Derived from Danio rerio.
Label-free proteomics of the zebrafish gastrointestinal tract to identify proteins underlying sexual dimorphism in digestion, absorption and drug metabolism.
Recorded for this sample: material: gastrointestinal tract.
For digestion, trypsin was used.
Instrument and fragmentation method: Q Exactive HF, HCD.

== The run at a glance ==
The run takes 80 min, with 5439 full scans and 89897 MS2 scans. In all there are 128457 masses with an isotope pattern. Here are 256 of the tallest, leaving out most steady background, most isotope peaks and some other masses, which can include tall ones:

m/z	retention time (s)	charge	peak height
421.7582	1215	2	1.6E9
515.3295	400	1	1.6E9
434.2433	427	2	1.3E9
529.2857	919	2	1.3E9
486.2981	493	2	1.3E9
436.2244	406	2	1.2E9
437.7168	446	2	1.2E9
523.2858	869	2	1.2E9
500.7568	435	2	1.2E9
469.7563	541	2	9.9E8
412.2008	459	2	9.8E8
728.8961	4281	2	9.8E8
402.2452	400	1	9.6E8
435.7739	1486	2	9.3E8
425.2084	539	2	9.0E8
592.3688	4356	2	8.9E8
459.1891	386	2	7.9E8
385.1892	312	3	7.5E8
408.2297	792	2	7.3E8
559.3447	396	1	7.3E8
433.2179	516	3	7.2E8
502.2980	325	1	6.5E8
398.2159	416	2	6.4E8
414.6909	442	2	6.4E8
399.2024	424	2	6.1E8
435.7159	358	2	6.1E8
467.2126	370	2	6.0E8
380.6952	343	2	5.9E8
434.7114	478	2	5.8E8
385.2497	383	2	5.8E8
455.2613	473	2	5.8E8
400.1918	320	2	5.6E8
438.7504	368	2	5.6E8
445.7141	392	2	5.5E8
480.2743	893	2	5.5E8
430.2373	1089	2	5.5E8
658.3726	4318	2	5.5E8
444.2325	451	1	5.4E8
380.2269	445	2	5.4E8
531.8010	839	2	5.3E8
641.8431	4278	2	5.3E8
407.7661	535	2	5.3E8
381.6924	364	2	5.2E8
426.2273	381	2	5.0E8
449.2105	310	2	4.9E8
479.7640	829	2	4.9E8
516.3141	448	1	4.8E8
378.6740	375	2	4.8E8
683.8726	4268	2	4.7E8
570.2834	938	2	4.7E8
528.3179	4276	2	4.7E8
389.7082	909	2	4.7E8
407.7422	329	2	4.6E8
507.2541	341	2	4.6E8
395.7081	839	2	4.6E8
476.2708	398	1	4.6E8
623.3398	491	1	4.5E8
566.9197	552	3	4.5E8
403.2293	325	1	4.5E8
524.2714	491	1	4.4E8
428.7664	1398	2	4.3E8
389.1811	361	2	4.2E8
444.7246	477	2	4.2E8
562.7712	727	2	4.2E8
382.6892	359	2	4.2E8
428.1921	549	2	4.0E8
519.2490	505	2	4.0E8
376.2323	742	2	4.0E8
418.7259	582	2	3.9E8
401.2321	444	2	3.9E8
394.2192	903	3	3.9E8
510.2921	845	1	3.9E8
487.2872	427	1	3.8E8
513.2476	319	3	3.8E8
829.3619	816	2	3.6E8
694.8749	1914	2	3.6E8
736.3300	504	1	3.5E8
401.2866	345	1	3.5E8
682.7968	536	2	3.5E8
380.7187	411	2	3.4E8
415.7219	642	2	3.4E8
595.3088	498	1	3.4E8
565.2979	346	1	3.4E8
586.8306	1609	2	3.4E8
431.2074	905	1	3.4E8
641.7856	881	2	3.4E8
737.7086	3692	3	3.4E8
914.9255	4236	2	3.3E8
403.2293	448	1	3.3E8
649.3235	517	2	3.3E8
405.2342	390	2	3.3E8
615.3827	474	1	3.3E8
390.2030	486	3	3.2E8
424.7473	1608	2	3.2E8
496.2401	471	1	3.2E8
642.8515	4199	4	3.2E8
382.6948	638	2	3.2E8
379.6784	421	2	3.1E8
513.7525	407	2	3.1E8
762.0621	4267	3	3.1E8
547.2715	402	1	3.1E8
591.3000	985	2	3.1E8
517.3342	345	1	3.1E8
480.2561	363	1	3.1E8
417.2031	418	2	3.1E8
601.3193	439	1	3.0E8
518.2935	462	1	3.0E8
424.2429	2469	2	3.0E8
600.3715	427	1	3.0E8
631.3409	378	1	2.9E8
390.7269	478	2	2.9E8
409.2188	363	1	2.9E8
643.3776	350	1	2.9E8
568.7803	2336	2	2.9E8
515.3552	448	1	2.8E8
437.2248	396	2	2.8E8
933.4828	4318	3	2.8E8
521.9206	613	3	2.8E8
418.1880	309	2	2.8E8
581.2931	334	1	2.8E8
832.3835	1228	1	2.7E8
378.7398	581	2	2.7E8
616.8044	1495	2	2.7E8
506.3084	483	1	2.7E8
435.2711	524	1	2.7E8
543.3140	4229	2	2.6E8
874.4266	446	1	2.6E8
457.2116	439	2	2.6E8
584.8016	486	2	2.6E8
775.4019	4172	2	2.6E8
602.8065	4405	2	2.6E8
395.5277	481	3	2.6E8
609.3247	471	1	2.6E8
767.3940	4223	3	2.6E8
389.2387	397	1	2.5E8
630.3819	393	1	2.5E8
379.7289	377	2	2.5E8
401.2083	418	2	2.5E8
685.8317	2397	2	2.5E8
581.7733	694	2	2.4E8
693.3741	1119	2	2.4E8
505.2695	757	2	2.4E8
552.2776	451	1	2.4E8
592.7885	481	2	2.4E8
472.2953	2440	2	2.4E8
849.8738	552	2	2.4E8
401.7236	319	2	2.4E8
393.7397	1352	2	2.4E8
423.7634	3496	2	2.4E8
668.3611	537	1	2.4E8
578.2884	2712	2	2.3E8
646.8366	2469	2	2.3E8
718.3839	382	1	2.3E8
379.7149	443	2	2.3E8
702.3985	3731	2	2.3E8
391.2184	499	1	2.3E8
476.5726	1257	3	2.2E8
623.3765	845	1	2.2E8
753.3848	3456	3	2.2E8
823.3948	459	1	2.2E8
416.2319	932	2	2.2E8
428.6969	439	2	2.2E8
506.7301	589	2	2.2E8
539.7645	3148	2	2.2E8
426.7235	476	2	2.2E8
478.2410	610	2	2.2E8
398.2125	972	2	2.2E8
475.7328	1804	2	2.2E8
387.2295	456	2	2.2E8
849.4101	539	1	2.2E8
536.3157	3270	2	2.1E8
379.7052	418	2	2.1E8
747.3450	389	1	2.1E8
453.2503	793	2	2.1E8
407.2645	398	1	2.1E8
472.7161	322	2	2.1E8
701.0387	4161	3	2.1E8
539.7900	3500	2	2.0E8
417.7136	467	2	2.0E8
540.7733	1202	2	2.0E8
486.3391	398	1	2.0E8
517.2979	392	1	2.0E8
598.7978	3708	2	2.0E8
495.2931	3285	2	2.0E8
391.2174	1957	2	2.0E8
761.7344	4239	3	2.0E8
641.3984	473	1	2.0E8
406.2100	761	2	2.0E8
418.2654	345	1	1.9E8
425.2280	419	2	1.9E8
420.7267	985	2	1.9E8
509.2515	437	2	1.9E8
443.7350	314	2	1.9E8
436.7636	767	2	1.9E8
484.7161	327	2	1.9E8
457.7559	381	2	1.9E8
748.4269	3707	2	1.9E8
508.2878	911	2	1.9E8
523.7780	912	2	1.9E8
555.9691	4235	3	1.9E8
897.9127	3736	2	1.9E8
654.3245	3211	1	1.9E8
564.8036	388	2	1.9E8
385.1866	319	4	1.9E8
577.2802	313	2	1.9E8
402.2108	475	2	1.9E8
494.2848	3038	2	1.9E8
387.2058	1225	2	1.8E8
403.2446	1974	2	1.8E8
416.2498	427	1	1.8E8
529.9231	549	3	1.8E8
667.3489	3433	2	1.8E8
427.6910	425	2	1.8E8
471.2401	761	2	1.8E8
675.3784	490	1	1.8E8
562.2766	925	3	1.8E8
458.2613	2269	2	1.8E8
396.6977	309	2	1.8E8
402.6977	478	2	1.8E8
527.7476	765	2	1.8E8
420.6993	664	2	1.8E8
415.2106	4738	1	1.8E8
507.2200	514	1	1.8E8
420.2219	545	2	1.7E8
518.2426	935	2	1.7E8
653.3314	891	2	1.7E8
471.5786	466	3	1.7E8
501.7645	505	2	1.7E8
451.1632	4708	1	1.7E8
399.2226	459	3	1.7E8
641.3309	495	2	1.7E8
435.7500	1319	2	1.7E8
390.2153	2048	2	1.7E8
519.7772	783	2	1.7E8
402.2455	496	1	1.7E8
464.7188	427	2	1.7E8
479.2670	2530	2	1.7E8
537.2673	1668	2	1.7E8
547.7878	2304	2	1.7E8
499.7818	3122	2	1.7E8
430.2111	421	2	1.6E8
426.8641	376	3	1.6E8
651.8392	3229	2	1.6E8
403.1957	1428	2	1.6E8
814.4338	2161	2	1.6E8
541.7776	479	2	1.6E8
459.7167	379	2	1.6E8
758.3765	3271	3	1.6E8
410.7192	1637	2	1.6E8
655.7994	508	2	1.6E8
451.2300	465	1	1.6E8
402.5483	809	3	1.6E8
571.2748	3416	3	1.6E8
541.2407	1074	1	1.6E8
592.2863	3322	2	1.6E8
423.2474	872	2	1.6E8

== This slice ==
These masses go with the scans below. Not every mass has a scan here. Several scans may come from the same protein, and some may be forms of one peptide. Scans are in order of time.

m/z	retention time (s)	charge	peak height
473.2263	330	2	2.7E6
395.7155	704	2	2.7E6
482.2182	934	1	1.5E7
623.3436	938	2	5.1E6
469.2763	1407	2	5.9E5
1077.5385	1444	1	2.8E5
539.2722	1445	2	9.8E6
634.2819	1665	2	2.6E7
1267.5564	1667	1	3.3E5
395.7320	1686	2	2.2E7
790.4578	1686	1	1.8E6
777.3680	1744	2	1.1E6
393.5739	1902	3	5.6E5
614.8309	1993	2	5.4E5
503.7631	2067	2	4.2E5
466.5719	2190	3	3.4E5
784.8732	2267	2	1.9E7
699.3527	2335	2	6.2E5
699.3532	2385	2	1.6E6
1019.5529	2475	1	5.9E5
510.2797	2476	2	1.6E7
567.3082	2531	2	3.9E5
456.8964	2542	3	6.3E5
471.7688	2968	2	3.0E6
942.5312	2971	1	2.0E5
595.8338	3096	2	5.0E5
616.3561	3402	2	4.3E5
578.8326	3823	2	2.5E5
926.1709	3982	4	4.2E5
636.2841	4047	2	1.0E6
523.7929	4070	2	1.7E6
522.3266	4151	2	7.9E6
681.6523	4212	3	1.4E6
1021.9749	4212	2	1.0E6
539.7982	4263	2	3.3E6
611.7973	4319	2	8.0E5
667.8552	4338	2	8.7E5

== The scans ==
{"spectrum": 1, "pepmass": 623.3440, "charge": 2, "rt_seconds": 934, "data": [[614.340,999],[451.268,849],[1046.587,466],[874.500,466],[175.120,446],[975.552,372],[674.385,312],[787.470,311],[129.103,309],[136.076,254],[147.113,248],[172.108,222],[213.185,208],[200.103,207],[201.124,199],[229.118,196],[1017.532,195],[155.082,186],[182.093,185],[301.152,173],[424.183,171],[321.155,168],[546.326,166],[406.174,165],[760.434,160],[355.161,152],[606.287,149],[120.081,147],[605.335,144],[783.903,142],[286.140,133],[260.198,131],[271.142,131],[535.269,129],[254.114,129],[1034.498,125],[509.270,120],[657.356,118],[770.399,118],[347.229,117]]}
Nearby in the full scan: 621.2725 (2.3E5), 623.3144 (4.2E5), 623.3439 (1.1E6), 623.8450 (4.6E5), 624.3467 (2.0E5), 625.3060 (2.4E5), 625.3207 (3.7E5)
Ion assignments:
mz,ion
129.103,y1-18
147.113,y1
172.108,a2
182.093,b2-18
200.103,b2
201.124,internal SL
254.114,b3-17
260.198,y2
271.142,b3
347.229,y3
355.161,b4-17
546.326,y5
614.340,parent-18^2
657.356,y6-17
674.385,y6
787.470,y7
874.500,y8
975.552,y9
1046.587,y10
Likeliest peptide: QAATSLQQASLK
Confidence: 0.99
Protein: Stress-70 protein, mitochondrial (hspa9, Q5XJ12)

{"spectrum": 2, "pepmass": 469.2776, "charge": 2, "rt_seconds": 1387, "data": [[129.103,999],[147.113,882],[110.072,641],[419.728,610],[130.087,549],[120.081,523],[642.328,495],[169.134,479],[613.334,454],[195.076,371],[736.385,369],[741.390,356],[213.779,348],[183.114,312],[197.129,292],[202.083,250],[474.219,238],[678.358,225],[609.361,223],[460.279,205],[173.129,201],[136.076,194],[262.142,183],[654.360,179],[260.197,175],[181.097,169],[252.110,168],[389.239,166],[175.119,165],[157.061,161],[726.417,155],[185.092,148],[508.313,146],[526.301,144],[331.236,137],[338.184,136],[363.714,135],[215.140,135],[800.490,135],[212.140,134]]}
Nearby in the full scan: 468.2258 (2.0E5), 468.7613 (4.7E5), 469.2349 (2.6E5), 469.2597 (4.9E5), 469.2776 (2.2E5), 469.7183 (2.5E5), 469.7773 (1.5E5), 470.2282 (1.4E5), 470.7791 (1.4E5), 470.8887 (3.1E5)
Ion assignments:
mz,ion
110.072,immonium H
129.103,y1-18
130.087,y1-17
147.113,y1
260.197,y2
331.236,y3
460.279,y4
678.358,b6
800.490,y7
Likeliest peptide: HLLNEALK
Confidence: 0.99
Protein: Kelch-like protein 28 (klhl28, A0AC58HQ30)

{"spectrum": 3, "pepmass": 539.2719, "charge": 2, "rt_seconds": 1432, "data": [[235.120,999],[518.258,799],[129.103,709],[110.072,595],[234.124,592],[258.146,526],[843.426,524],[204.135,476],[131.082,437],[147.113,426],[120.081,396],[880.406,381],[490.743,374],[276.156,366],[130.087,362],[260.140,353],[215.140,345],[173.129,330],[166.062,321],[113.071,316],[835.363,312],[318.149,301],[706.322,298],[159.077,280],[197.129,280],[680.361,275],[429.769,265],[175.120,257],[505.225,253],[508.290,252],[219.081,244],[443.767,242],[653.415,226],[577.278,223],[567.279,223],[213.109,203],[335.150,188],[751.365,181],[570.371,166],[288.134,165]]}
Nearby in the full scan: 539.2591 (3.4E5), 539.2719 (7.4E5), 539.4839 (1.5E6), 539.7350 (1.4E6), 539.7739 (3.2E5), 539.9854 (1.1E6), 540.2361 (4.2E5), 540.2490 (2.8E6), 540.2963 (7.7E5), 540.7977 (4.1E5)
Ion assignments:
mz,ion
110.072,immonium H
120.081,immonium F
129.103,y1-18
130.087,y1-17
147.113,y1
204.135,y2
235.120,b2
490.743,y8^2
567.279,y5
680.361,y6
843.426,y7
Likeliest peptide: PHYITFDGK
Confidence: 0.99
Protein: MAM and LDL-receptor class A domain-containing protein 1 isoform X1 (wu:fb63a08, A0AC58HW96)

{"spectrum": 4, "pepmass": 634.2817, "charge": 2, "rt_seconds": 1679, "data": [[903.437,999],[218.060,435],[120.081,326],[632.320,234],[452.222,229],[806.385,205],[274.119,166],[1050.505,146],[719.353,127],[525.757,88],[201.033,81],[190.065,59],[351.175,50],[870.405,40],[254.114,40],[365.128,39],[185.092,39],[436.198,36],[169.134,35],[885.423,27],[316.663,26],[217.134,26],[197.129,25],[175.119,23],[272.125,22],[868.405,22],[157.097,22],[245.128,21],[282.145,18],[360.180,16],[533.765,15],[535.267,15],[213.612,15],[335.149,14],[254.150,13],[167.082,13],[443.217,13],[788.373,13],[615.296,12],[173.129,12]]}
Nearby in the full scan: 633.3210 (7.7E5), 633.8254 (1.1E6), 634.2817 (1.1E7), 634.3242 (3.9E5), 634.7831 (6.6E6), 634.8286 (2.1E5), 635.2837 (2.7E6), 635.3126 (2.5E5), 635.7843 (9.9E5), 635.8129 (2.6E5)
Ion assignments:
mz,ion
120.081,immonium F
157.097,internal PS-28
167.082,internal PS-18
169.134,internal PV-28
175.119,y1
185.092,internal PS
190.065,a2
197.129,internal PV
217.134,internal FP-28
218.060,b2
245.128,internal FP
254.114,internal PSS-18
272.125,internal PSS
316.663,y5^2
335.149,y2
351.175,y6-18^2
360.180,y6^2
365.128,b3
436.198,y3
443.217,y8-18^2
452.222,y8^2
525.757,y9^2
535.267,y4
615.296,y5-17
632.320,y5
719.353,y6
788.373,y7-18
806.385,y7
885.423,y8-18
903.437,y8
1050.505,y9
Likeliest peptide: GC(cam)FPSSPVTC(cam)R
Confidence: 0.99
Protein: MAM and LDL-receptor class A domain-containing protein 1 isoform X1 (wu:fb63a08, A0AC58HW96)

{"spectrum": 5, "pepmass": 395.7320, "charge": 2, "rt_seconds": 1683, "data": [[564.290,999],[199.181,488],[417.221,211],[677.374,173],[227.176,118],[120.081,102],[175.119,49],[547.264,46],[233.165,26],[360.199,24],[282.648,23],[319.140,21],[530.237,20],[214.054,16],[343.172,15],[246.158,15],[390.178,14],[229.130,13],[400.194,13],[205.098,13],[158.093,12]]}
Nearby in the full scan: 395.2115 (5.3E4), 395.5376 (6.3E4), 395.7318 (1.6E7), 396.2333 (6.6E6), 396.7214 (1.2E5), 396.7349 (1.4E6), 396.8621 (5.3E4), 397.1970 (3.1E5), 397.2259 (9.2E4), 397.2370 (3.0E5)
Ion assignments:
mz,ion
120.081,immonium F
158.093,y1-17
175.119,y1
199.181,a2
205.098,internal FG
227.176,b2
229.130,y2-17
246.158,y2
282.648,y5^2
319.140,internal FGN
343.172,y3-17
360.199,y3
390.178,internal FGNA
400.194,y4-17
417.221,y4
547.264,y5-17
564.290,y5
677.374,y6
Likeliest peptide: LLFGNAR
Confidence: 0.99
Protein: MAM and LDL-receptor class A domain-containing protein 1 isoform X1 (wu:fb63a08, A0AC58HW96)

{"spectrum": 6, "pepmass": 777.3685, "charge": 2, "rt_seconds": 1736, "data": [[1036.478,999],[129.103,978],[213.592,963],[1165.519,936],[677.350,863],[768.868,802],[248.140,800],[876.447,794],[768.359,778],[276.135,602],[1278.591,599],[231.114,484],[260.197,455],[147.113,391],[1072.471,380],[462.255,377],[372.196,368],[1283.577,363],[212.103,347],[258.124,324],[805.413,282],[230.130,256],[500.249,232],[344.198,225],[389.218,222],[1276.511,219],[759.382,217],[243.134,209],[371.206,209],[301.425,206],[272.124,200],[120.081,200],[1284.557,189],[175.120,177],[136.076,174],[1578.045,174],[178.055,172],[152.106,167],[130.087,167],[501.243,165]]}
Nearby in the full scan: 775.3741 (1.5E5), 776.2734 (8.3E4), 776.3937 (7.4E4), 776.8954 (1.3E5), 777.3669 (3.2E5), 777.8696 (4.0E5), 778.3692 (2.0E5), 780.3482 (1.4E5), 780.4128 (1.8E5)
Ion assignments:
mz,ion
120.081,immonium F
129.103,y1-18
130.087,y1-17
147.113,y1
243.134,internal IE
248.140,a2
258.124,b2-18
260.197,y2
276.135,b2
371.206,b3-18
372.196,b3-17
389.218,b3
462.255,y4
500.249,b4-18
501.243,b4-17
677.350,y6
768.359,parent-18^2
768.868,parent-18^2 M+1
805.413,y7
876.447,y8
1036.478,y9
1165.519,y10
1278.591,y11
Likeliest peptide: QFIEC(cam)AQSQSDLK
Confidence: 0.99
Protein: Chchd2l protein (chchd2, Q6PBS8)

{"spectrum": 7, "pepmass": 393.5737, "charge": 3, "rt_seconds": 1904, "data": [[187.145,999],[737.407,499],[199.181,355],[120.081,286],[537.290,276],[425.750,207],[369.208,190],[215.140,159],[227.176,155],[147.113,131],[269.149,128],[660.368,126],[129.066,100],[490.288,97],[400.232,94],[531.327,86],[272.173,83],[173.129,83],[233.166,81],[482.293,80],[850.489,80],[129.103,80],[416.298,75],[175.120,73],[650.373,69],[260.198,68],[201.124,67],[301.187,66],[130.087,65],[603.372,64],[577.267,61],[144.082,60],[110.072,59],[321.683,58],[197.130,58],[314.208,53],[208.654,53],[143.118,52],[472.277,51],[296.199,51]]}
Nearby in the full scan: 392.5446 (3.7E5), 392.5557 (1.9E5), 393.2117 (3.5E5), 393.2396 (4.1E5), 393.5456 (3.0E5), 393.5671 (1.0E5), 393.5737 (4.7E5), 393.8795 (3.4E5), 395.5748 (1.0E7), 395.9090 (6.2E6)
Ion assignments:
mz,ion
110.072,immonium H
173.129,internal LS-28
175.120,y1
187.145,a2
197.130,b2-18
199.181,internal II-28
201.124,internal LS
215.140,b2
227.176,internal II
269.149,y4^2
272.173,y2
296.199,internal ILS-18
314.208,internal ILS
369.208,y6^2
400.232,y3
425.750,y7^2
482.293,y8^2
537.290,y4
650.373,y5
737.407,y6
850.489,y7
Likeliest peptide: TIILSIHQPR isolated at M+1
Confidence: 0.99
Protein: Broad substrate specificity ATP-binding cassette transporter ABCG2 isoform X1 (abcg2a, A0AC58IKR8)

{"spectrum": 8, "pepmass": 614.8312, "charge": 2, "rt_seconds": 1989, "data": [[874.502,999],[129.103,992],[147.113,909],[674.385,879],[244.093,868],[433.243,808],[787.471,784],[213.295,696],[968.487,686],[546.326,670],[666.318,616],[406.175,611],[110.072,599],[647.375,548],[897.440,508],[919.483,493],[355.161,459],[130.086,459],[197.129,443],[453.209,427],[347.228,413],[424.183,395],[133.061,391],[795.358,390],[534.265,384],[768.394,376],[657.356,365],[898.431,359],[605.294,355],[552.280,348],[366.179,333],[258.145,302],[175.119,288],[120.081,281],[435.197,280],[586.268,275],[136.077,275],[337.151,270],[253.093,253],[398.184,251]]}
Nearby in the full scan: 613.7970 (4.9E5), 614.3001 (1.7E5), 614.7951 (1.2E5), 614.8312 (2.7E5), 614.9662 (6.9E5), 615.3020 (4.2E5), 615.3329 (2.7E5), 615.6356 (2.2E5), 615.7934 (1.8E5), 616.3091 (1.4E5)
Compared with scan 1, this peptide measures about 17.03 Da lighter. Shared peaks include scan 1's y1, y3, y5, y6, y7 and y8.
Ion assignments:
mz,ion
129.103,y1-18
130.086,y1-17
147.113,y1
337.151,b4-18
347.228,y3
355.161,b4
424.183,b5-18
546.326,y5
657.356,y6-17
666.318,b7-17
674.385,y6
787.471,y7
874.502,y8
Likeliest peptide: (pyro)-QAATSLQQASLK
Confidence: 0.99
Protein: Stress-70 protein, mitochondrial (hspa9, Q5XJ12)
Likely also present: HDLSVNEEGSQTISAQK [z=3] - b2 253.093, b3 366.179, y4 433.243, b4 453.209, b5 552.280, y6 647.375, y9 919.483

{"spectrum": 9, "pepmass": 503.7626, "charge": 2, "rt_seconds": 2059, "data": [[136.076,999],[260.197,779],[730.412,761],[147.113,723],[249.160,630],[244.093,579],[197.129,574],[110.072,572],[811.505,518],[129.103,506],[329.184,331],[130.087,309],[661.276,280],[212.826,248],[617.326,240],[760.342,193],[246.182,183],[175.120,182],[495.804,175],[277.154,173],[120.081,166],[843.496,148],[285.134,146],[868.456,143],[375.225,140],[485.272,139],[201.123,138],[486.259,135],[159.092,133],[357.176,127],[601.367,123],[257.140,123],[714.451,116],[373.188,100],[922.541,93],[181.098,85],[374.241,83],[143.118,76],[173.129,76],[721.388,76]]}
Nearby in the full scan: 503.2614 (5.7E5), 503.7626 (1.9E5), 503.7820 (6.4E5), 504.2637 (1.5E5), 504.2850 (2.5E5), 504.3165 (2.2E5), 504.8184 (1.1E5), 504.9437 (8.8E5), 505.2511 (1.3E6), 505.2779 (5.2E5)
Ion assignments:
mz,ion
110.072,immonium H
120.081,immonium F
129.103,y1-18
130.087,y1-17
147.113,y1
246.182,y2
257.140,a2
285.134,b2
661.276,b5
721.388,y6
760.342,b6
868.456,y7
Likeliest peptide: HFNFDVVK isolated at M+1
Confidence: 0.99
Protein: Protein pelota homolog (pelo, Q7ZWC4)

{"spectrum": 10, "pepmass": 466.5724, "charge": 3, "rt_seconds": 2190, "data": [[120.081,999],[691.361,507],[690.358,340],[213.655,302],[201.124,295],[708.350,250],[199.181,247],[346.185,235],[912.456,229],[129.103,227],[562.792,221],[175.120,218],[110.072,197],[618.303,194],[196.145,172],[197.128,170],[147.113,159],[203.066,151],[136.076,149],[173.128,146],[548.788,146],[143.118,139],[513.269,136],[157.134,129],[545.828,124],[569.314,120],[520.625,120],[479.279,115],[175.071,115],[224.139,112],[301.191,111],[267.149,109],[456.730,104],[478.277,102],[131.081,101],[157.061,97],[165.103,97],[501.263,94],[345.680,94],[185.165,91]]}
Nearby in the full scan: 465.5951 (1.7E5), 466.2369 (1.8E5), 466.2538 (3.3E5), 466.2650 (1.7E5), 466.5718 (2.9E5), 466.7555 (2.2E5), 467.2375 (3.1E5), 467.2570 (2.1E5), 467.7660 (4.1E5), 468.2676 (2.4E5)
Ion assignments:
mz,ion
110.072,immonium H
175.071,a2
175.120,y1
203.066,b2
456.730,y7^2
513.269,y8^2
548.788,y9^2
569.314,y4
912.456,y7
Likeliest peptide: SDVAIDDISLH(cam)R
Confidence: 0.70
Protein: MAM and LDL-receptor class A domain-containing protein 1 isoform X1 (wu:fb63a08, A0AC58HW96), if the peptide is right

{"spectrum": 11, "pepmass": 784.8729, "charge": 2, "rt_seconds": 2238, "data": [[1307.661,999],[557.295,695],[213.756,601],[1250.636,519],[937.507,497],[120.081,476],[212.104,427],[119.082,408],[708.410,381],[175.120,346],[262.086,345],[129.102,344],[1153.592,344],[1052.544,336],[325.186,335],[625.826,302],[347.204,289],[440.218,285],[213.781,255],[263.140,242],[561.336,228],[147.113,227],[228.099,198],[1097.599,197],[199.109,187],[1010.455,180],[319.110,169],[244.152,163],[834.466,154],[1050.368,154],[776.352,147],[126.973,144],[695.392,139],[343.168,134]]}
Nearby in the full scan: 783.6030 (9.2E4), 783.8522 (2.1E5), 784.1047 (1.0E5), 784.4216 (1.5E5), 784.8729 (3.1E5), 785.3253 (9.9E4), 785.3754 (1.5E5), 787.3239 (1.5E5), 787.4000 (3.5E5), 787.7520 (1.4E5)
Ion assignments:
mz,ion
120.081,immonium F
175.120,y1
199.109,internal PT
262.086,b2
319.110,b3
347.204,y3
561.336,y5
625.826,y11^2
708.410,y6
776.352,parent-17^2
937.507,y8
1052.544,y9
1153.592,y10
1250.636,y11
1307.661,y12
Likeliest peptide: TC(cam)GPTDTQFTITAR
Confidence: 0.99
Protein: MAM and LDL-receptor class A domain-containing protein 1 isoform X1 (wu:fb63a08, A0AC58HW96)

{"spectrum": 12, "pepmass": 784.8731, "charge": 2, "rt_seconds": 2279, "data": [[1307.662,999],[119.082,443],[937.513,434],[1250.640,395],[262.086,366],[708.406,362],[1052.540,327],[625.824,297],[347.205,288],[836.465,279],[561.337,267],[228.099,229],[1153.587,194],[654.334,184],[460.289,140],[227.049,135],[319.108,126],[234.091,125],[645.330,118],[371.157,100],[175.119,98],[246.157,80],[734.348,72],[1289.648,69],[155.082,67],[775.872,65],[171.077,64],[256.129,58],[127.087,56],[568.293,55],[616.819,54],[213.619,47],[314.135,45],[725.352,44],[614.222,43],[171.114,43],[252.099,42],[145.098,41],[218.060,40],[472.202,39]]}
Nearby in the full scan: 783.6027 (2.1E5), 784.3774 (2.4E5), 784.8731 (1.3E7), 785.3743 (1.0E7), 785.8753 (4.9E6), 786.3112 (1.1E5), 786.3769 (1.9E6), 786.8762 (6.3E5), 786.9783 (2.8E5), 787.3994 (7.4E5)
The same precursor as scan 11. Shared peaks include that scan's y5, y6, y8, y9, y10, y11, y11^2 and y12.
Ion assignments:
mz,ion
127.087,internal GP-28
155.082,internal GP
175.119,y1
218.060,internal C(cam)G
234.091,a2
246.157,y2
256.129,internal GPT
262.086,b2
314.135,internal PTD
319.108,b3
347.205,y3
371.157,internal GPTD
460.289,y4
561.337,y5
568.293,y10-18^2
614.222,b6-18
616.819,y11-18^2
625.824,y11^2
645.330,y12-18^2
654.334,y12^2
708.406,y6
725.352,y13-18^2
734.348,y13^2
775.872,parent-18^2
836.465,y7
937.513,y8
1052.540,y9
1153.587,y10
1250.640,y11
1289.648,y12-18
1307.662,y12
Likeliest peptide: TC(cam)GPTDTQFTITAR
Confidence: 0.99
Protein: MAM and LDL-receptor class A domain-containing protein 1 isoform X1 (wu:fb63a08, A0AC58HW96)

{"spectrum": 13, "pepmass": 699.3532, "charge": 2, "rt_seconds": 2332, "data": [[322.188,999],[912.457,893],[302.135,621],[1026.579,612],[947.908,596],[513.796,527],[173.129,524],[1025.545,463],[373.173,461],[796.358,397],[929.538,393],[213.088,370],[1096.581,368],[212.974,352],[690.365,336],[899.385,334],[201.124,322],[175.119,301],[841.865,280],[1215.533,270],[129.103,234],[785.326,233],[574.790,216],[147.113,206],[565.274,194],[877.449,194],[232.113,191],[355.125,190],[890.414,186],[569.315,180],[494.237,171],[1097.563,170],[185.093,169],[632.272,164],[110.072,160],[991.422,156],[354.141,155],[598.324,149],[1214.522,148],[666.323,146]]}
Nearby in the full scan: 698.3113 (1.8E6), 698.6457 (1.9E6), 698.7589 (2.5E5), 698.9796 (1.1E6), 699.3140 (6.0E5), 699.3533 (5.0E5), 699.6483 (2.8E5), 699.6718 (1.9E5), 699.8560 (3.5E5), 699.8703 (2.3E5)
Ion assignments:
mz,ion
110.072,immonium H
175.119,y1
302.135,b3
373.173,b4
569.315,y4
598.324,y10^2
912.457,y7
1025.545,y8
1096.581,y9
Likeliest peptide: SDVAIDDISLH(cam)R
Confidence: 0.70
Protein: MAM and LDL-receptor class A domain-containing protein 1 isoform X1 (wu:fb63a08, A0AC58HW96), if the peptide is right

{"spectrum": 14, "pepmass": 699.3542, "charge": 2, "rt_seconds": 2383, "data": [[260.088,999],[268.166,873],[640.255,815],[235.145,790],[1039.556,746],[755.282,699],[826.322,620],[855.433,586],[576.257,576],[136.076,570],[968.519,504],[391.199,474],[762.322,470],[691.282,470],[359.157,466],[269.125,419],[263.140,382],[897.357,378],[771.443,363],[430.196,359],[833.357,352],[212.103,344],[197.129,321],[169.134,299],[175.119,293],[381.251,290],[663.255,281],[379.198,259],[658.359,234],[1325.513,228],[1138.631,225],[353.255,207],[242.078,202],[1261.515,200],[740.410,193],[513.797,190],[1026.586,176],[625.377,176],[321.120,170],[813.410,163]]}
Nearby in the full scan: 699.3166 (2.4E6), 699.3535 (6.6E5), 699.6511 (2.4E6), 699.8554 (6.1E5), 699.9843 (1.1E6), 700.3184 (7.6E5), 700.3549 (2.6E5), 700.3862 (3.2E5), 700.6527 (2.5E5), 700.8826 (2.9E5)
Ion assignments:
mz,ion
175.119,y1
242.078,b2-18
260.088,b2
359.157,b3
430.196,b4
625.377,y5
740.410,y6
855.433,y7
968.519,y8
1039.556,y9
1138.631,y10
Likeliest peptide: (cam)-SDVAIDDISLHR
Confidence: 0.40
Other candidates: SD(cam)VAIDDISLHR, 0.35
Protein: MAM and LDL-receptor class A domain-containing protein 1 isoform X1 (wu:fb63a08, A0AC58HW96), if the peptide is right

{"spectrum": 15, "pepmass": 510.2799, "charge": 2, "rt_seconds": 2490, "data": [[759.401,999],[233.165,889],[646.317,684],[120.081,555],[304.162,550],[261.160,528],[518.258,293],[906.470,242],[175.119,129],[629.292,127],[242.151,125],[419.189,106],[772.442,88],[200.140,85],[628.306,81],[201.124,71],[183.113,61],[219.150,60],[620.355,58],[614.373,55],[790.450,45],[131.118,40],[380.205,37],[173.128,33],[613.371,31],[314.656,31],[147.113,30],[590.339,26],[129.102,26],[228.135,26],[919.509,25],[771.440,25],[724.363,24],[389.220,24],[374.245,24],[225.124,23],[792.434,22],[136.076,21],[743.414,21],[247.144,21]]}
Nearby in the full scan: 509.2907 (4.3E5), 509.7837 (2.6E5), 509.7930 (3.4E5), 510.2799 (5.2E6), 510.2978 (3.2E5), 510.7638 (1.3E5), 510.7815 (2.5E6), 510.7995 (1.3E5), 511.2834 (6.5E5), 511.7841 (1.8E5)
Ion assignments:
mz,ion
120.081,immonium F
175.119,y1
200.140,internal QV-28
228.135,internal QV
233.165,a2
242.151,internal IQ
261.160,b2
304.162,y2
314.656,y5-18^2
374.245,b3
380.205,y6^2
389.220,internal FIQ
419.189,y3
518.258,y4
628.306,y5-18
629.292,y5-17
646.317,y5
759.401,y6
906.470,y7
Likeliest peptide: LFIQVDER
Confidence: 0.99
Protein: MAM and LDL-receptor class A domain-containing protein 1 isoform X1 (wu:fb63a08, A0AC58HW96)

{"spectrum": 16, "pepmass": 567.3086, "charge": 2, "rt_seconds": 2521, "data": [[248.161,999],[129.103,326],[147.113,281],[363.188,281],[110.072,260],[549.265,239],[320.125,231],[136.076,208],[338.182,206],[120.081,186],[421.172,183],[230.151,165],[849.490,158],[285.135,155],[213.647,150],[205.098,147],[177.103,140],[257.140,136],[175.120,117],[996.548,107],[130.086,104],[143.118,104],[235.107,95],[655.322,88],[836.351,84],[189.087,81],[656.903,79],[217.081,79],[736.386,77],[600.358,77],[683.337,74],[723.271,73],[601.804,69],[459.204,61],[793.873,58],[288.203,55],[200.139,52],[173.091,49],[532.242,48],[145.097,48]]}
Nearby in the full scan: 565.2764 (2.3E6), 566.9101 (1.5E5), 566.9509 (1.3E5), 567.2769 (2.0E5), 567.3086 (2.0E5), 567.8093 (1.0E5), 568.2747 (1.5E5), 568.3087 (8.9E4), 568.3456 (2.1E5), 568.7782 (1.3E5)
Ion assignments:
mz,ion
110.072,immonium H
120.081,immonium F
136.076,immonium Y
175.120,y1
257.140,a2
285.135,b2
338.182,y2
736.386,y6
849.490,y7
996.548,y8
Likeliest peptide: HFIVIADYR
Confidence: 0.99
Protein: Ribose-5-phosphate isomerase (rpia, Q5U3H4)

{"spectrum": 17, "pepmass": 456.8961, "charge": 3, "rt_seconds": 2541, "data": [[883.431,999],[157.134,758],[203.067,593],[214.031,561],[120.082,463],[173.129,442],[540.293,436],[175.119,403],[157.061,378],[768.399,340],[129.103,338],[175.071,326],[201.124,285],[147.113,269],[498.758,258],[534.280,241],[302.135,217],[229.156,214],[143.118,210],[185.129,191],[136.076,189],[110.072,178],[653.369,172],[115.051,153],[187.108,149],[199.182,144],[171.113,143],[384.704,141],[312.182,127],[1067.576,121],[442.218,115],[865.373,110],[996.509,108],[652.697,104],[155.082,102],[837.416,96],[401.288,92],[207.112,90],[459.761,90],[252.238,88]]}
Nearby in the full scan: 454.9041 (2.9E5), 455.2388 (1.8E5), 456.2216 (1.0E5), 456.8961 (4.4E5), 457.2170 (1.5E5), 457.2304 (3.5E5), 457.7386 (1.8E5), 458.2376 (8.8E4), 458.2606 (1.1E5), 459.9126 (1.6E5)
Ion assignments:
mz,ion
110.072,immonium H
143.118,internal VA-28
157.134,internal AI-28
171.113,internal VA
175.071,a2
175.119,y1
185.129,internal AI
203.067,b2
302.135,b3
312.182,y2
384.704,y6^2
442.218,y7^2
498.758,y8^2
534.280,y9^2
540.293,y4
653.369,y5
768.399,y6
883.431,y7
996.509,y8
Likeliest peptide: SDVAIDDIS(fo)LHR
Confidence: 0.90
Protein: MAM and LDL-receptor class A domain-containing protein 1 isoform X1 (wu:fb63a08, A0AC58HW96)

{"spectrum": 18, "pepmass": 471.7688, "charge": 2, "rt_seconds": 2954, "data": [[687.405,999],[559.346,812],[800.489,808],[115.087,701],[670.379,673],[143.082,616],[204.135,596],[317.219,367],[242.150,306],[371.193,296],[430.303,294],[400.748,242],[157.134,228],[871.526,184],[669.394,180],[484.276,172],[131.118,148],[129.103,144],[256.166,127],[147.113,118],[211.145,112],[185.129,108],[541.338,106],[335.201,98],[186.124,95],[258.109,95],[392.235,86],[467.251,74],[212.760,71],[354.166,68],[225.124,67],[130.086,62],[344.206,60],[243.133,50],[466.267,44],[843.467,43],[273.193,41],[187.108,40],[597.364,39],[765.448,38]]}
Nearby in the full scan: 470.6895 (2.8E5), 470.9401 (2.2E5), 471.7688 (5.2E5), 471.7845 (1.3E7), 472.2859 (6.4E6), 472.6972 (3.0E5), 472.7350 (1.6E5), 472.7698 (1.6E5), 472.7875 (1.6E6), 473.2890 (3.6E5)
Ion assignments:
mz,ion
129.103,y1-18
130.086,y1-17
147.113,y1
187.108,b2
843.467,y7
Likeliest peptide: VSVYFLSK
Confidence: 0.90
Protein: Broad substrate specificity ATP-binding cassette transporter ABCG2 isoform X1 (abcg2a, A0AC58IKR8)

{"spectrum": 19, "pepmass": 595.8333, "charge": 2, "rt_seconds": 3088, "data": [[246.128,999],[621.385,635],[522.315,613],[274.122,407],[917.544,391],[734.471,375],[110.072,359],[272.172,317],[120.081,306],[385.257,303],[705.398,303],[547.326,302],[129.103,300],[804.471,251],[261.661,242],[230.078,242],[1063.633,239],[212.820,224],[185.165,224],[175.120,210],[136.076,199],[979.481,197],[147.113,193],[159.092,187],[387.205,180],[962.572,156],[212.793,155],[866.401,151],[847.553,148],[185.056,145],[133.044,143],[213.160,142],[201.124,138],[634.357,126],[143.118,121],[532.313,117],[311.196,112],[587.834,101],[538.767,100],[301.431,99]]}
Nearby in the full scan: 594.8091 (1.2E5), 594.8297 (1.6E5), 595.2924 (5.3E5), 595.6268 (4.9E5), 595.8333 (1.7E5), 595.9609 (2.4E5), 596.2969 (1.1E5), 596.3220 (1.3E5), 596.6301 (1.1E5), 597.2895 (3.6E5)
Ion assignments:
mz,ion
120.081,immonium F
129.103,y1-18
133.044,a1
147.113,y1
246.128,a2
274.122,b2
387.205,b3
547.326,y5
634.357,y6
705.398,y7
804.471,y8
917.544,y9
Likeliest peptide: C(cam)ILVASPGFVK
Confidence: 0.99
Protein: Protein pelota homolog (pelo, Q7ZWC4)

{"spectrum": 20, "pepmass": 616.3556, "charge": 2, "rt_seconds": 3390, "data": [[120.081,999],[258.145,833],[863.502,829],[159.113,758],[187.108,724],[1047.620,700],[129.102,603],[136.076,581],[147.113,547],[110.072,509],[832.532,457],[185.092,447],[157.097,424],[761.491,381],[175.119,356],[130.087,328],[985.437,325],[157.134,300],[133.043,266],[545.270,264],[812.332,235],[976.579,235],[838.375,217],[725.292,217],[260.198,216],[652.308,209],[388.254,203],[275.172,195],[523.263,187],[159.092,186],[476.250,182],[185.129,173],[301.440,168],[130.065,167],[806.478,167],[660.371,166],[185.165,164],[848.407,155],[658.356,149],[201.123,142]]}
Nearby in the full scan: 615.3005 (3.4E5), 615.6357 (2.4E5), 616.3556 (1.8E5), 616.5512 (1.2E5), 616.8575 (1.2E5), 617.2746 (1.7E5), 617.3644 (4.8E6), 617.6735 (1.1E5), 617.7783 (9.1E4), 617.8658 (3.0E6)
Ion assignments:
mz,ion
120.081,immonium F
129.102,y1-18
130.087,y1-17
147.113,y1
157.097,a2
185.092,b2
260.198,y2
761.491,y7
832.532,y8
1047.620,y10
Likeliest peptide: SPSQAGAFILIK
Confidence: 0.90
Protein: Stress-70 protein, mitochondrial (hspa9, Q5XJ12)

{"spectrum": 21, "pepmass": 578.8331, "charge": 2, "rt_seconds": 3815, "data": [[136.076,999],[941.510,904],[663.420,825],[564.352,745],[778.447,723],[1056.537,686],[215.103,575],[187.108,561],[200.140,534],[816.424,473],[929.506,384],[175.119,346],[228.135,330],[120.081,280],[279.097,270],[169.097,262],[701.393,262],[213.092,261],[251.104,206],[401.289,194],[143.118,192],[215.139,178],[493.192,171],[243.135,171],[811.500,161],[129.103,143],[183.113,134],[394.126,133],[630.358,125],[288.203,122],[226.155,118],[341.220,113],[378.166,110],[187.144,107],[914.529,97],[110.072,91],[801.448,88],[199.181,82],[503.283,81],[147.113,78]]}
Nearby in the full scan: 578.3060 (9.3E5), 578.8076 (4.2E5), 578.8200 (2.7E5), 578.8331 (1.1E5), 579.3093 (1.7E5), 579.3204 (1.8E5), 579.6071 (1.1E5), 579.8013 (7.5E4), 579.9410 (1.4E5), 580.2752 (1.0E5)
Ion assignments:
mz,ion
129.103,y1-18
147.113,y1
215.139,a2
243.135,b2
503.283,y4
801.448,y7
914.529,y8
Likeliest peptide: LEIANILQDK
Confidence: 0.75
Protein: Golgin subfamily B member 1 isoform X1 (golgb1, A0A8M2BC86), if the peptide is right
Likely also present: VDYDVYLLR [z=2] - y1 175.119, b2 215.103, y2 288.203, b3 378.166, y3 401.289, b4 493.192, y4 564.352, y5 663.420, y6 778.447, y7 941.510, y8 1056.537

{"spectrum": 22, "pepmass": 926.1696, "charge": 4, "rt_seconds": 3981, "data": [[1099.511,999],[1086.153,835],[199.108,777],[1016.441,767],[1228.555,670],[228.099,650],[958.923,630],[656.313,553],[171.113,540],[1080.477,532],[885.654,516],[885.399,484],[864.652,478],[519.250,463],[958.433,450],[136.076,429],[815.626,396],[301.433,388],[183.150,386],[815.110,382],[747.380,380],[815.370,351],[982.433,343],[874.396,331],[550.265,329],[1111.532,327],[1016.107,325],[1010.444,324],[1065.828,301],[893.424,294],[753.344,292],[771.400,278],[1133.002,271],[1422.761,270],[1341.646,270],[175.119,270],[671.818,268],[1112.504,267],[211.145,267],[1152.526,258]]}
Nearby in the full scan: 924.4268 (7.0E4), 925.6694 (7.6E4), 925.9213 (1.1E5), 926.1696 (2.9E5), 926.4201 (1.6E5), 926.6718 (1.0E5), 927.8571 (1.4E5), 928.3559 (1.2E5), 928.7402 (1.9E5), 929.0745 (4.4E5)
Ion assignments:
mz,ion
136.076,immonium Y
175.119,y1
228.099,b3-18
519.250,y5
550.265,y11^2
656.313,y6
982.433,y28^3
1016.107,y29^3
1016.441,y29^3 M+1
1086.153,y31^3
1099.511,y11
1228.555,y12
1341.646,y13
Likeliest peptide: GSTPTPLTGPSSDHTTGSGFYM(ox)YIEGDSALHGDTAR isolated at M+2
Confidence: 0.60
Other candidates: GSTPTP(ox)LTGPSSDHTTGSGFYMYIEGDSALHGDTAR isolated at M+2, 0.10; GSTP(ox)TPLTGPSSDHTTGSGFYMYIEGDSALHGDTAR isolated at M+2, 0.10; GSTPTPLTGP(ox)SSDHTTGSGFYMYIEGDSALHGDTAR isolated at M+2, 0.05
Protein: MAM and LDL-receptor class A domain-containing protein 1 isoform X1 (wu:fb63a08, A0AC58HW96)

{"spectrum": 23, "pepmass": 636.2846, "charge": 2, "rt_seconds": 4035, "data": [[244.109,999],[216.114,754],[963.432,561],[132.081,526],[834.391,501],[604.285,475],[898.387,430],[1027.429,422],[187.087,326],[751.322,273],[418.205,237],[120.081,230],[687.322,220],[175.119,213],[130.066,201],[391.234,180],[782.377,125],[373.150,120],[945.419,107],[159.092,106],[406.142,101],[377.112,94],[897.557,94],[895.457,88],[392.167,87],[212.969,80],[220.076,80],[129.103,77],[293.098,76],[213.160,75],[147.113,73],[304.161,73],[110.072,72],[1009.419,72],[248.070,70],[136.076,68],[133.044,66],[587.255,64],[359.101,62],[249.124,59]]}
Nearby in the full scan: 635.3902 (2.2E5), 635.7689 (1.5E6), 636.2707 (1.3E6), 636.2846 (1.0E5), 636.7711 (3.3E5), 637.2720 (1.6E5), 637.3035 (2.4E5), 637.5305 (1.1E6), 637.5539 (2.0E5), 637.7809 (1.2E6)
Ion assignments:
mz,ion
120.081,immonium F
129.103,y1-18
133.044,a1
147.113,y1
220.076,a2
248.070,b2
359.101,b3-18
377.112,b3
391.234,y3
782.377,y6
895.457,y7
Likeliest peptide: C(cam)SELFEDPFK
Confidence: 0.90
Protein: MAM and LDL-receptor class A domain-containing protein 1 isoform X1 (wu:fb63a08, A0AC58HW96)
Likely also present: GWEFM(ox)WNER [z=2] - y1 175.119, b2 244.109, y2 304.161, b3 373.150, y3 418.205, y4 604.285, y5 751.322, y6 898.387, y7 1027.429

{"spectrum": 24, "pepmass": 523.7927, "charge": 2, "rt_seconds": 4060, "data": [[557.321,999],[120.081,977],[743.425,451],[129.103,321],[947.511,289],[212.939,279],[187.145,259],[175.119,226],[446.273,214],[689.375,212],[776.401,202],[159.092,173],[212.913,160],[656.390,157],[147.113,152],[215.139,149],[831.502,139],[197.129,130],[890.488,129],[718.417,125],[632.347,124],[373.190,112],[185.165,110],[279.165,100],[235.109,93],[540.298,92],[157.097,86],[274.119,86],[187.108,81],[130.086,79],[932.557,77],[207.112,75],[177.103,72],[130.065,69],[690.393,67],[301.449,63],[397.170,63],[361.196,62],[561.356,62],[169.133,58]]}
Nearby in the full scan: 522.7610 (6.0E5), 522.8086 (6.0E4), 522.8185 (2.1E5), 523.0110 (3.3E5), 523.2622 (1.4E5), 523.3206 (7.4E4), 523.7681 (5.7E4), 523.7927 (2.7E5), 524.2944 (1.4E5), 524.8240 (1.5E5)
Ion assignments:
mz,ion
120.081,immonium F
129.103,a2
157.097,b2
159.092,immonium W
169.133,internal VP-28
175.119,y1
187.108,internal SV
197.129,internal VP
207.112,internal FS-28
235.109,internal FS
279.165,y4^2
361.196,y2
373.190,b4-18
540.298,y4-17
557.321,y4
656.390,y5
743.425,y6
890.488,y7
947.511,y8
Likeliest peptide: VGFSVPVWR
Confidence: 0.99
Protein: MAM and LDL-receptor class A domain-containing protein 1 isoform X1 (wu:fb63a08, A0AC58HW96)

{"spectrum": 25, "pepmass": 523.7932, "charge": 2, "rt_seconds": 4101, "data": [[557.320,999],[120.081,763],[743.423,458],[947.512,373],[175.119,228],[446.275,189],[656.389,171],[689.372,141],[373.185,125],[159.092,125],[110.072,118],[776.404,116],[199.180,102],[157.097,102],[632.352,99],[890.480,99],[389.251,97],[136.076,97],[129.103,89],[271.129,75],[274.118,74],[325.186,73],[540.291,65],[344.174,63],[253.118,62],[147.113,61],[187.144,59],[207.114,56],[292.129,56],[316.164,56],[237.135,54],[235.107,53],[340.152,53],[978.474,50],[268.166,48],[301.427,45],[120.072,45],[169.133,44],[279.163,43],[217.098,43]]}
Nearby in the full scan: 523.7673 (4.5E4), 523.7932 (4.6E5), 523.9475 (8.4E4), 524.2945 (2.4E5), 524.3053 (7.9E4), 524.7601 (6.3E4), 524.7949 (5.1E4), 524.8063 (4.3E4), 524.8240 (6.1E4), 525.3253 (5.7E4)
Same precursor as scan 24. Shared peaks include scan 24's b2, y1, y4, y4^2, y5, y6 and y8.
Ion assignments:
mz,ion
120.081,immonium F
129.103,a2
157.097,b2
159.092,immonium W
175.119,y1
207.114,internal FS-28
217.098,internal FS-18
235.107,internal FS
274.118,internal GFS-18
279.163,y4^2
292.129,internal GFS
344.174,y2-17
373.185,b4-18
540.291,y4-17
557.320,y4
656.389,y5
743.423,y6
947.512,y8
Likeliest peptide: VGFSVPVWR
Confidence: 0.99
Protein: MAM and LDL-receptor class A domain-containing protein 1 isoform X1 (wu:fb63a08, A0AC58HW96)

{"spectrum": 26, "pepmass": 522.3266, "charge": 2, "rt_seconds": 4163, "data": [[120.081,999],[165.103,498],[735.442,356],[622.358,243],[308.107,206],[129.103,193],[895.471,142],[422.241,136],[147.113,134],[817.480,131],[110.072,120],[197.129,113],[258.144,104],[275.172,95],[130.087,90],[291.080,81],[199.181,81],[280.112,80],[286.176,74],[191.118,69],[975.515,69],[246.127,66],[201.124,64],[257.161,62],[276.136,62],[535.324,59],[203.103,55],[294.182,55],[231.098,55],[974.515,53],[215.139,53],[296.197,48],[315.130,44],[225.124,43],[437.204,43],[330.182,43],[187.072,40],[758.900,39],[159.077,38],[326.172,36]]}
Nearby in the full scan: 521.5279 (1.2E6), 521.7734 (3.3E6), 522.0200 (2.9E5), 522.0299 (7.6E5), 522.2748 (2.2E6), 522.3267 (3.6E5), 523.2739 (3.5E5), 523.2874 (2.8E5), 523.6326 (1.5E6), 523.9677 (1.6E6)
Ion assignments:
mz,ion
129.103,y1-18
130.087,y1-17
147.113,y1
199.181,a2
257.161,y2-18
258.144,y2-17
275.172,y2
817.480,y7
Likeliest peptide: LLITVQTQK
Confidence: 0.80
Likely also present: FC(cam)LSLFQK [z=2] - b2 308.107, y3 422.241, y4 535.324, y5 622.358, y6 735.442, y7 895.471

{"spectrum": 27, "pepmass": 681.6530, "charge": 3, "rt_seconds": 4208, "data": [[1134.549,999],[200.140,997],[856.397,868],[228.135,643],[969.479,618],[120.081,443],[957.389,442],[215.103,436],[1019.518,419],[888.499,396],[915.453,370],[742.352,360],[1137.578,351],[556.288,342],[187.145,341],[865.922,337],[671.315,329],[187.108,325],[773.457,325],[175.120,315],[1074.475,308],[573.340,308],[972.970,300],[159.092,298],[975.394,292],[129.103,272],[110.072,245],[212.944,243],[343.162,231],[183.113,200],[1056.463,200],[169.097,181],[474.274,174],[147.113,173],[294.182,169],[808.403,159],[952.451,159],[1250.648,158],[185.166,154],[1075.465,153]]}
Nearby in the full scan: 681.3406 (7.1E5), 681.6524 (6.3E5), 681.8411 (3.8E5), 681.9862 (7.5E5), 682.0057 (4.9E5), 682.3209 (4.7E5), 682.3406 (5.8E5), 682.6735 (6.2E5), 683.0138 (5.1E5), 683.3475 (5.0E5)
Ion assignments:
mz,ion
110.072,immonium H
120.081,immonium F
175.120,y1
556.288,y4
671.315,y5
742.352,y6
856.397,y7
952.451,y8-17
957.389,b9-18
969.479,y8
975.394,b9
1056.463,b10-18
1074.475,b10
1137.578,y10-18
Likeliest peptide: HGPFTTC(cam)SSVLNADSFFR
Confidence: 0.90
Protein: MAM and LDL-receptor class A domain-containing protein 1 isoform X1 (wu:fb63a08, A0AC58HW96)

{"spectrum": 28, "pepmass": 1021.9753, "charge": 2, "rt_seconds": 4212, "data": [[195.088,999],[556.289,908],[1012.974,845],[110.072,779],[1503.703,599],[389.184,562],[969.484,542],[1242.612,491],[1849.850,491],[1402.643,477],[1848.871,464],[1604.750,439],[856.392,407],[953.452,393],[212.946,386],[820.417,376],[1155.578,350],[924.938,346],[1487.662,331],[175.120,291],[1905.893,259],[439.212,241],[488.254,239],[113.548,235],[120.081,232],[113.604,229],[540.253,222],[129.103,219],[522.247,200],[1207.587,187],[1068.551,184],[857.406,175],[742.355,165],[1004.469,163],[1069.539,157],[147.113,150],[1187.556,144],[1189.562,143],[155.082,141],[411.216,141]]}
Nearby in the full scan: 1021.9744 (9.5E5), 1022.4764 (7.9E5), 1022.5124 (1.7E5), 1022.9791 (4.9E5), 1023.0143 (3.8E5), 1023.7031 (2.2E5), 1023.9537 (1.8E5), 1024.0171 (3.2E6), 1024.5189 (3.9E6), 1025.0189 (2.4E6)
Same neutral mass as scan 27, at another charge and at about the same time. The peaks in common include that scan's y1, y4, y6, y7 and y8.
Ion assignments:
mz,ion
110.072,immonium H
120.081,immonium F
155.082,internal GP
175.120,y1
195.088,b2
411.216,a4
439.212,b4
522.247,b5-18
540.253,b5
556.289,y4
742.355,y6
856.392,y7
924.938,y16^2
953.452,y17^2
969.484,y8
1012.974,parent-18^2
1068.551,y9
1155.578,y10
1187.556,b11
1242.612,y11
1402.643,y12
1487.662,b14
1503.703,y13
1604.750,y14
1848.871,y16
1905.893,y17
Likeliest peptide: HGPFTTC(cam)SSVLNADSFFR
Confidence: 0.99
Protein: MAM and LDL-receptor class A domain-containing protein 1 isoform X1 (wu:fb63a08, A0AC58HW96)

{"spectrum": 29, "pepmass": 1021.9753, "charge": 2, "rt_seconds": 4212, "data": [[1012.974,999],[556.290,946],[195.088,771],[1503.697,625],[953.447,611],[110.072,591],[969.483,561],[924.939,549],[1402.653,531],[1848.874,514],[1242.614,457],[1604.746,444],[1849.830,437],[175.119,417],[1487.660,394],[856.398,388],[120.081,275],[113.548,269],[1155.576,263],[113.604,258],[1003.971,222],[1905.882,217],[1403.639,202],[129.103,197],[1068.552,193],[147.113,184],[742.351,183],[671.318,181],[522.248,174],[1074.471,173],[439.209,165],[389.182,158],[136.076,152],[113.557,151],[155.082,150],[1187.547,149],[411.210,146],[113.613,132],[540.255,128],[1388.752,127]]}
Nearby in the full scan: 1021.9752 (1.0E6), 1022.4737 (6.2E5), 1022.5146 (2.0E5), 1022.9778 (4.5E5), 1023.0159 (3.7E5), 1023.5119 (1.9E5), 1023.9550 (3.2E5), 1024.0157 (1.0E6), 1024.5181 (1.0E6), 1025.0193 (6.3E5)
The same precursor as scan 28 and at about the same time. The peaks in common include scan 28's y11, y12, y13, y14, y16, y16^2, y17 and y17^2.
Ion assignments:
mz,ion
110.072,immonium H
120.081,immonium F
155.082,internal GP
175.119,y1
195.088,b2
439.209,b4
522.248,b5-18
540.255,b5
556.290,y4
671.318,y5
742.351,y6
856.398,y7
924.939,y16^2
953.447,y17^2
969.483,y8
1012.974,parent-18^2
1068.552,y9
1074.471,b10
1155.576,y10
1187.547,b11
1242.614,y11
1402.653,y12
1487.660,b14
1503.697,y13
1604.746,y14
1848.874,y16
1905.882,y17
Likeliest peptide: HGPFTTC(cam)SSVLNADSFFR
Confidence: 0.99
Protein: MAM and LDL-receptor class A domain-containing protein 1 isoform X1 (wu:fb63a08, A0AC58HW96)

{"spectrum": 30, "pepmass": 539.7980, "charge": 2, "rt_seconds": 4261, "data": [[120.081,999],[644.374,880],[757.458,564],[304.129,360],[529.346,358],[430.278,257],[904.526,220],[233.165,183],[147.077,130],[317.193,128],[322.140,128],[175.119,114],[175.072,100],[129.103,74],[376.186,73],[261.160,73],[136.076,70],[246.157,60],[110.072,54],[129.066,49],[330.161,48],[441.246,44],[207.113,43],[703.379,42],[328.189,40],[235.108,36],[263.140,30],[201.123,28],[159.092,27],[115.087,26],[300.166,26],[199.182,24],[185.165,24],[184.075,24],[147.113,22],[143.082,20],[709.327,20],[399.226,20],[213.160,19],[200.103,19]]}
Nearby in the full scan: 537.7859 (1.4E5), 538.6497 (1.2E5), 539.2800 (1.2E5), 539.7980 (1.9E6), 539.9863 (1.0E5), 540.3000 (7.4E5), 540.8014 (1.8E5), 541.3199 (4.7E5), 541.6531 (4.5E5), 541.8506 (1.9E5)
Ion assignments:
mz,ion
115.087,internal AA-28
120.081,immonium F
143.082,internal AA
147.077,a2
175.072,b2
175.119,y1
185.165,internal VL-28
207.113,internal SF-28
213.160,internal VL
233.165,internal FL-28
235.108,internal SF
246.157,y2
261.160,internal FL
300.166,y3-17
304.129,b3-18
317.193,y3
322.140,b3
328.189,internal LDV
376.186,internal FLD
399.226,internal DVLA
430.278,y4
529.346,y5
644.374,y6
757.458,y7
904.526,y8
Likeliest peptide: SSFLDVLAAR
Confidence: 0.99
Protein: Broad substrate specificity ATP-binding cassette transporter ABCG2 isoform X1 (abcg2a, A0AC58IKR8)

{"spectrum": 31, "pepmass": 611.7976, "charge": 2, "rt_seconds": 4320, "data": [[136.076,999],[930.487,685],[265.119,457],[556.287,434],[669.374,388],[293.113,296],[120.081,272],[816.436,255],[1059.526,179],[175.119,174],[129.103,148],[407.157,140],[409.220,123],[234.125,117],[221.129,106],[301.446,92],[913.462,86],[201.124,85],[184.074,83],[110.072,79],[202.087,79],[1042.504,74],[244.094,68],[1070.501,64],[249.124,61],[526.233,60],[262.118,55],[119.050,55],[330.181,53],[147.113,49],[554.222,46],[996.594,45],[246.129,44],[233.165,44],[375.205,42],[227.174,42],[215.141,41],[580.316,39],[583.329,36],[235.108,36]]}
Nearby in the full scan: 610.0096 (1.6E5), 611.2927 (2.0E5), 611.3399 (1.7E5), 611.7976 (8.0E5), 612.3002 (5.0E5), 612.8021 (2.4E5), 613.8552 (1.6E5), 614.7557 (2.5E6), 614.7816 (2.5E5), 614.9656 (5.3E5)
Ion assignments:
mz,ion
120.081,immonium F
136.076,immonium Y
175.119,y1
234.125,internal NF-28
235.108,internal FS
244.094,internal EN
262.118,internal NF
265.119,a2
293.113,b2
375.205,internal NFI
407.157,b3
409.220,y3
526.233,a4
554.222,b4
556.287,y4
669.374,y5
816.436,y6
913.462,y7-17
930.487,y7
1042.504,y8-17
1059.526,y8
Likeliest peptide: YENFIFSFR
Confidence: 0.99
Protein: Interferon-induced very large GTPase 1 (si:dkey-85k7.12, A0A8M2BJH6)

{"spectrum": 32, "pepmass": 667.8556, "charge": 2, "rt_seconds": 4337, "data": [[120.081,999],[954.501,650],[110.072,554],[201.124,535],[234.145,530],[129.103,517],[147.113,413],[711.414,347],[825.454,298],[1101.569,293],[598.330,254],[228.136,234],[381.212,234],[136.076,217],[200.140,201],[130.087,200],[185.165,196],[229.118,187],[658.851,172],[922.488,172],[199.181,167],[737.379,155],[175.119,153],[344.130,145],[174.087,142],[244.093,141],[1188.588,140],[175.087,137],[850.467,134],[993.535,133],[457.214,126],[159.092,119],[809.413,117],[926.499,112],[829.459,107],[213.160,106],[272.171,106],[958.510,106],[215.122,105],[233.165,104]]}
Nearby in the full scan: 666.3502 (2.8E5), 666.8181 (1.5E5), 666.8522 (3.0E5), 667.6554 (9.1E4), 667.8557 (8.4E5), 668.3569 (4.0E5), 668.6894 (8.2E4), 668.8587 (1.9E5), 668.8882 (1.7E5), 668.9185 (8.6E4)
Ion assignments: -
Likeliest peptide: none found

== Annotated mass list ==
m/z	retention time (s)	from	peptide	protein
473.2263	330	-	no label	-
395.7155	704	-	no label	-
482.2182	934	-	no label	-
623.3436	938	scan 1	QAATSLQQASLK	hspa9
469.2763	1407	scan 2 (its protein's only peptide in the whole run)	HLLNEALK	klhl28 (rests on one peptide)
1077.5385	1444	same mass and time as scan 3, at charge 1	PHYITFDGK	wu:fb63a08
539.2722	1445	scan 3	PHYITFDGK	wu:fb63a08
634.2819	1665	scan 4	GC(cam)FPSSPVTC(cam)R	wu:fb63a08
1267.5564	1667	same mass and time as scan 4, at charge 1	GC(cam)FPSSPVTC(cam)R	wu:fb63a08
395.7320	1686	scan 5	LLFGNAR	wu:fb63a08
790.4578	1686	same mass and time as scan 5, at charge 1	LLFGNAR	wu:fb63a08
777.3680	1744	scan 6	QFIEC(cam)AQSQSDLK	chchd2
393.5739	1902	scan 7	TIILSIHQPR isolated at M+1	abcg2a
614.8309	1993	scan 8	(pyro)-QAATSLQQASLK	hspa9
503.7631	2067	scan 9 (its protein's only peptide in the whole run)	HFNFDVVK isolated at M+1	pelo (rests on one peptide)
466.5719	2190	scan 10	SDVAIDDISLH(cam)R (uncertain)	wu:fb63a08, if the peptide is right
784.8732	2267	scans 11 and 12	TC(cam)GPTDTQFTITAR	wu:fb63a08
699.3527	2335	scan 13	SDVAIDDISLH(cam)R (uncertain)	wu:fb63a08, if the peptide is right
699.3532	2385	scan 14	(cam)-SDVAIDDISLHR (only a guess)	wu:fb63a08, if the peptide is right
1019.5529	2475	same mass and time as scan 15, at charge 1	LFIQVDER	wu:fb63a08
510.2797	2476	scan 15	LFIQVDER	wu:fb63a08
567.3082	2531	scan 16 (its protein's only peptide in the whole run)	HFIVIADYR	rpia (rests on one peptide)
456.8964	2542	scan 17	SDVAIDDIS(fo)LHR	wu:fb63a08
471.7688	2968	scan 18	VSVYFLSK	abcg2a
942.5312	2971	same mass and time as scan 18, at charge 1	VSVYFLSK	abcg2a
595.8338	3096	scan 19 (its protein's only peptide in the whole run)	C(cam)ILVASPGFVK	pelo (rests on one peptide)
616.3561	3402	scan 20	SPSQAGAFILIK	hspa9
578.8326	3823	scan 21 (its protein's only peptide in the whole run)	LEIANILQDK (uncertain)	golgb1, if the peptide is right (rests on one peptide)
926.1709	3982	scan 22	GSTPTPLTGPSSDHTTGSGFYM(ox)YIEGDSALHGDTAR isolated at M+2 (site uncertain)	wu:fb63a08
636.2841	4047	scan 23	C(cam)SELFEDPFK	wu:fb63a08
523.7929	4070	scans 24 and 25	VGFSVPVWR	wu:fb63a08
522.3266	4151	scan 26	LLITVQTQK (uncertain)	-
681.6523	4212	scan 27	HGPFTTC(cam)SSVLNADSFFR	wu:fb63a08
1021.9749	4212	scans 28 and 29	HGPFTTC(cam)SSVLNADSFFR	wu:fb63a08
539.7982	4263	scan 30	SSFLDVLAAR	abcg2a
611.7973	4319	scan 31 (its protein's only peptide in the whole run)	YENFIFSFR	si:dkey-85k7.12 (rests on one peptide)
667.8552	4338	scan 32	no label	-

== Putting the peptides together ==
- Scans 1, 8 and 20: 2 peptides of Stress-70 protein, mitochondrial (hspa9, Q5XJ12). These scans cover residues 165-176 and 638-649 of its 682 residues.
- Scans 3, 4, 5, 11, 12, 15, 17, 22, 23, 24, 25, 27, 28 and 29: 10 peptides of MAM and LDL-receptor class A domain-containing protein 1 isoform X1 (wu:fb63a08, A0AC58HW96). These scans cover residues 413-430, 460-468, 582-592, 597-605, 620-633, 701-715, 784-793, 1282-1317 and 1398-1409 of its 3024 residues. Scans 10, 13 and 14 may belong here too.
- Scans 7, 18 and 30: 3 peptides of Broad substrate specificity ATP-binding cassette transporter ABCG2 isoform X1 (abcg2a, A0AC58IKR8). These scans cover residues 82-91, 232-241 and 460-467 of its 644 residues.
- Scans 9 and 19: 2 peptides of Protein pelota homolog (pelo, Q7ZWC4). These scans cover residues 196-214 of its 385 residues.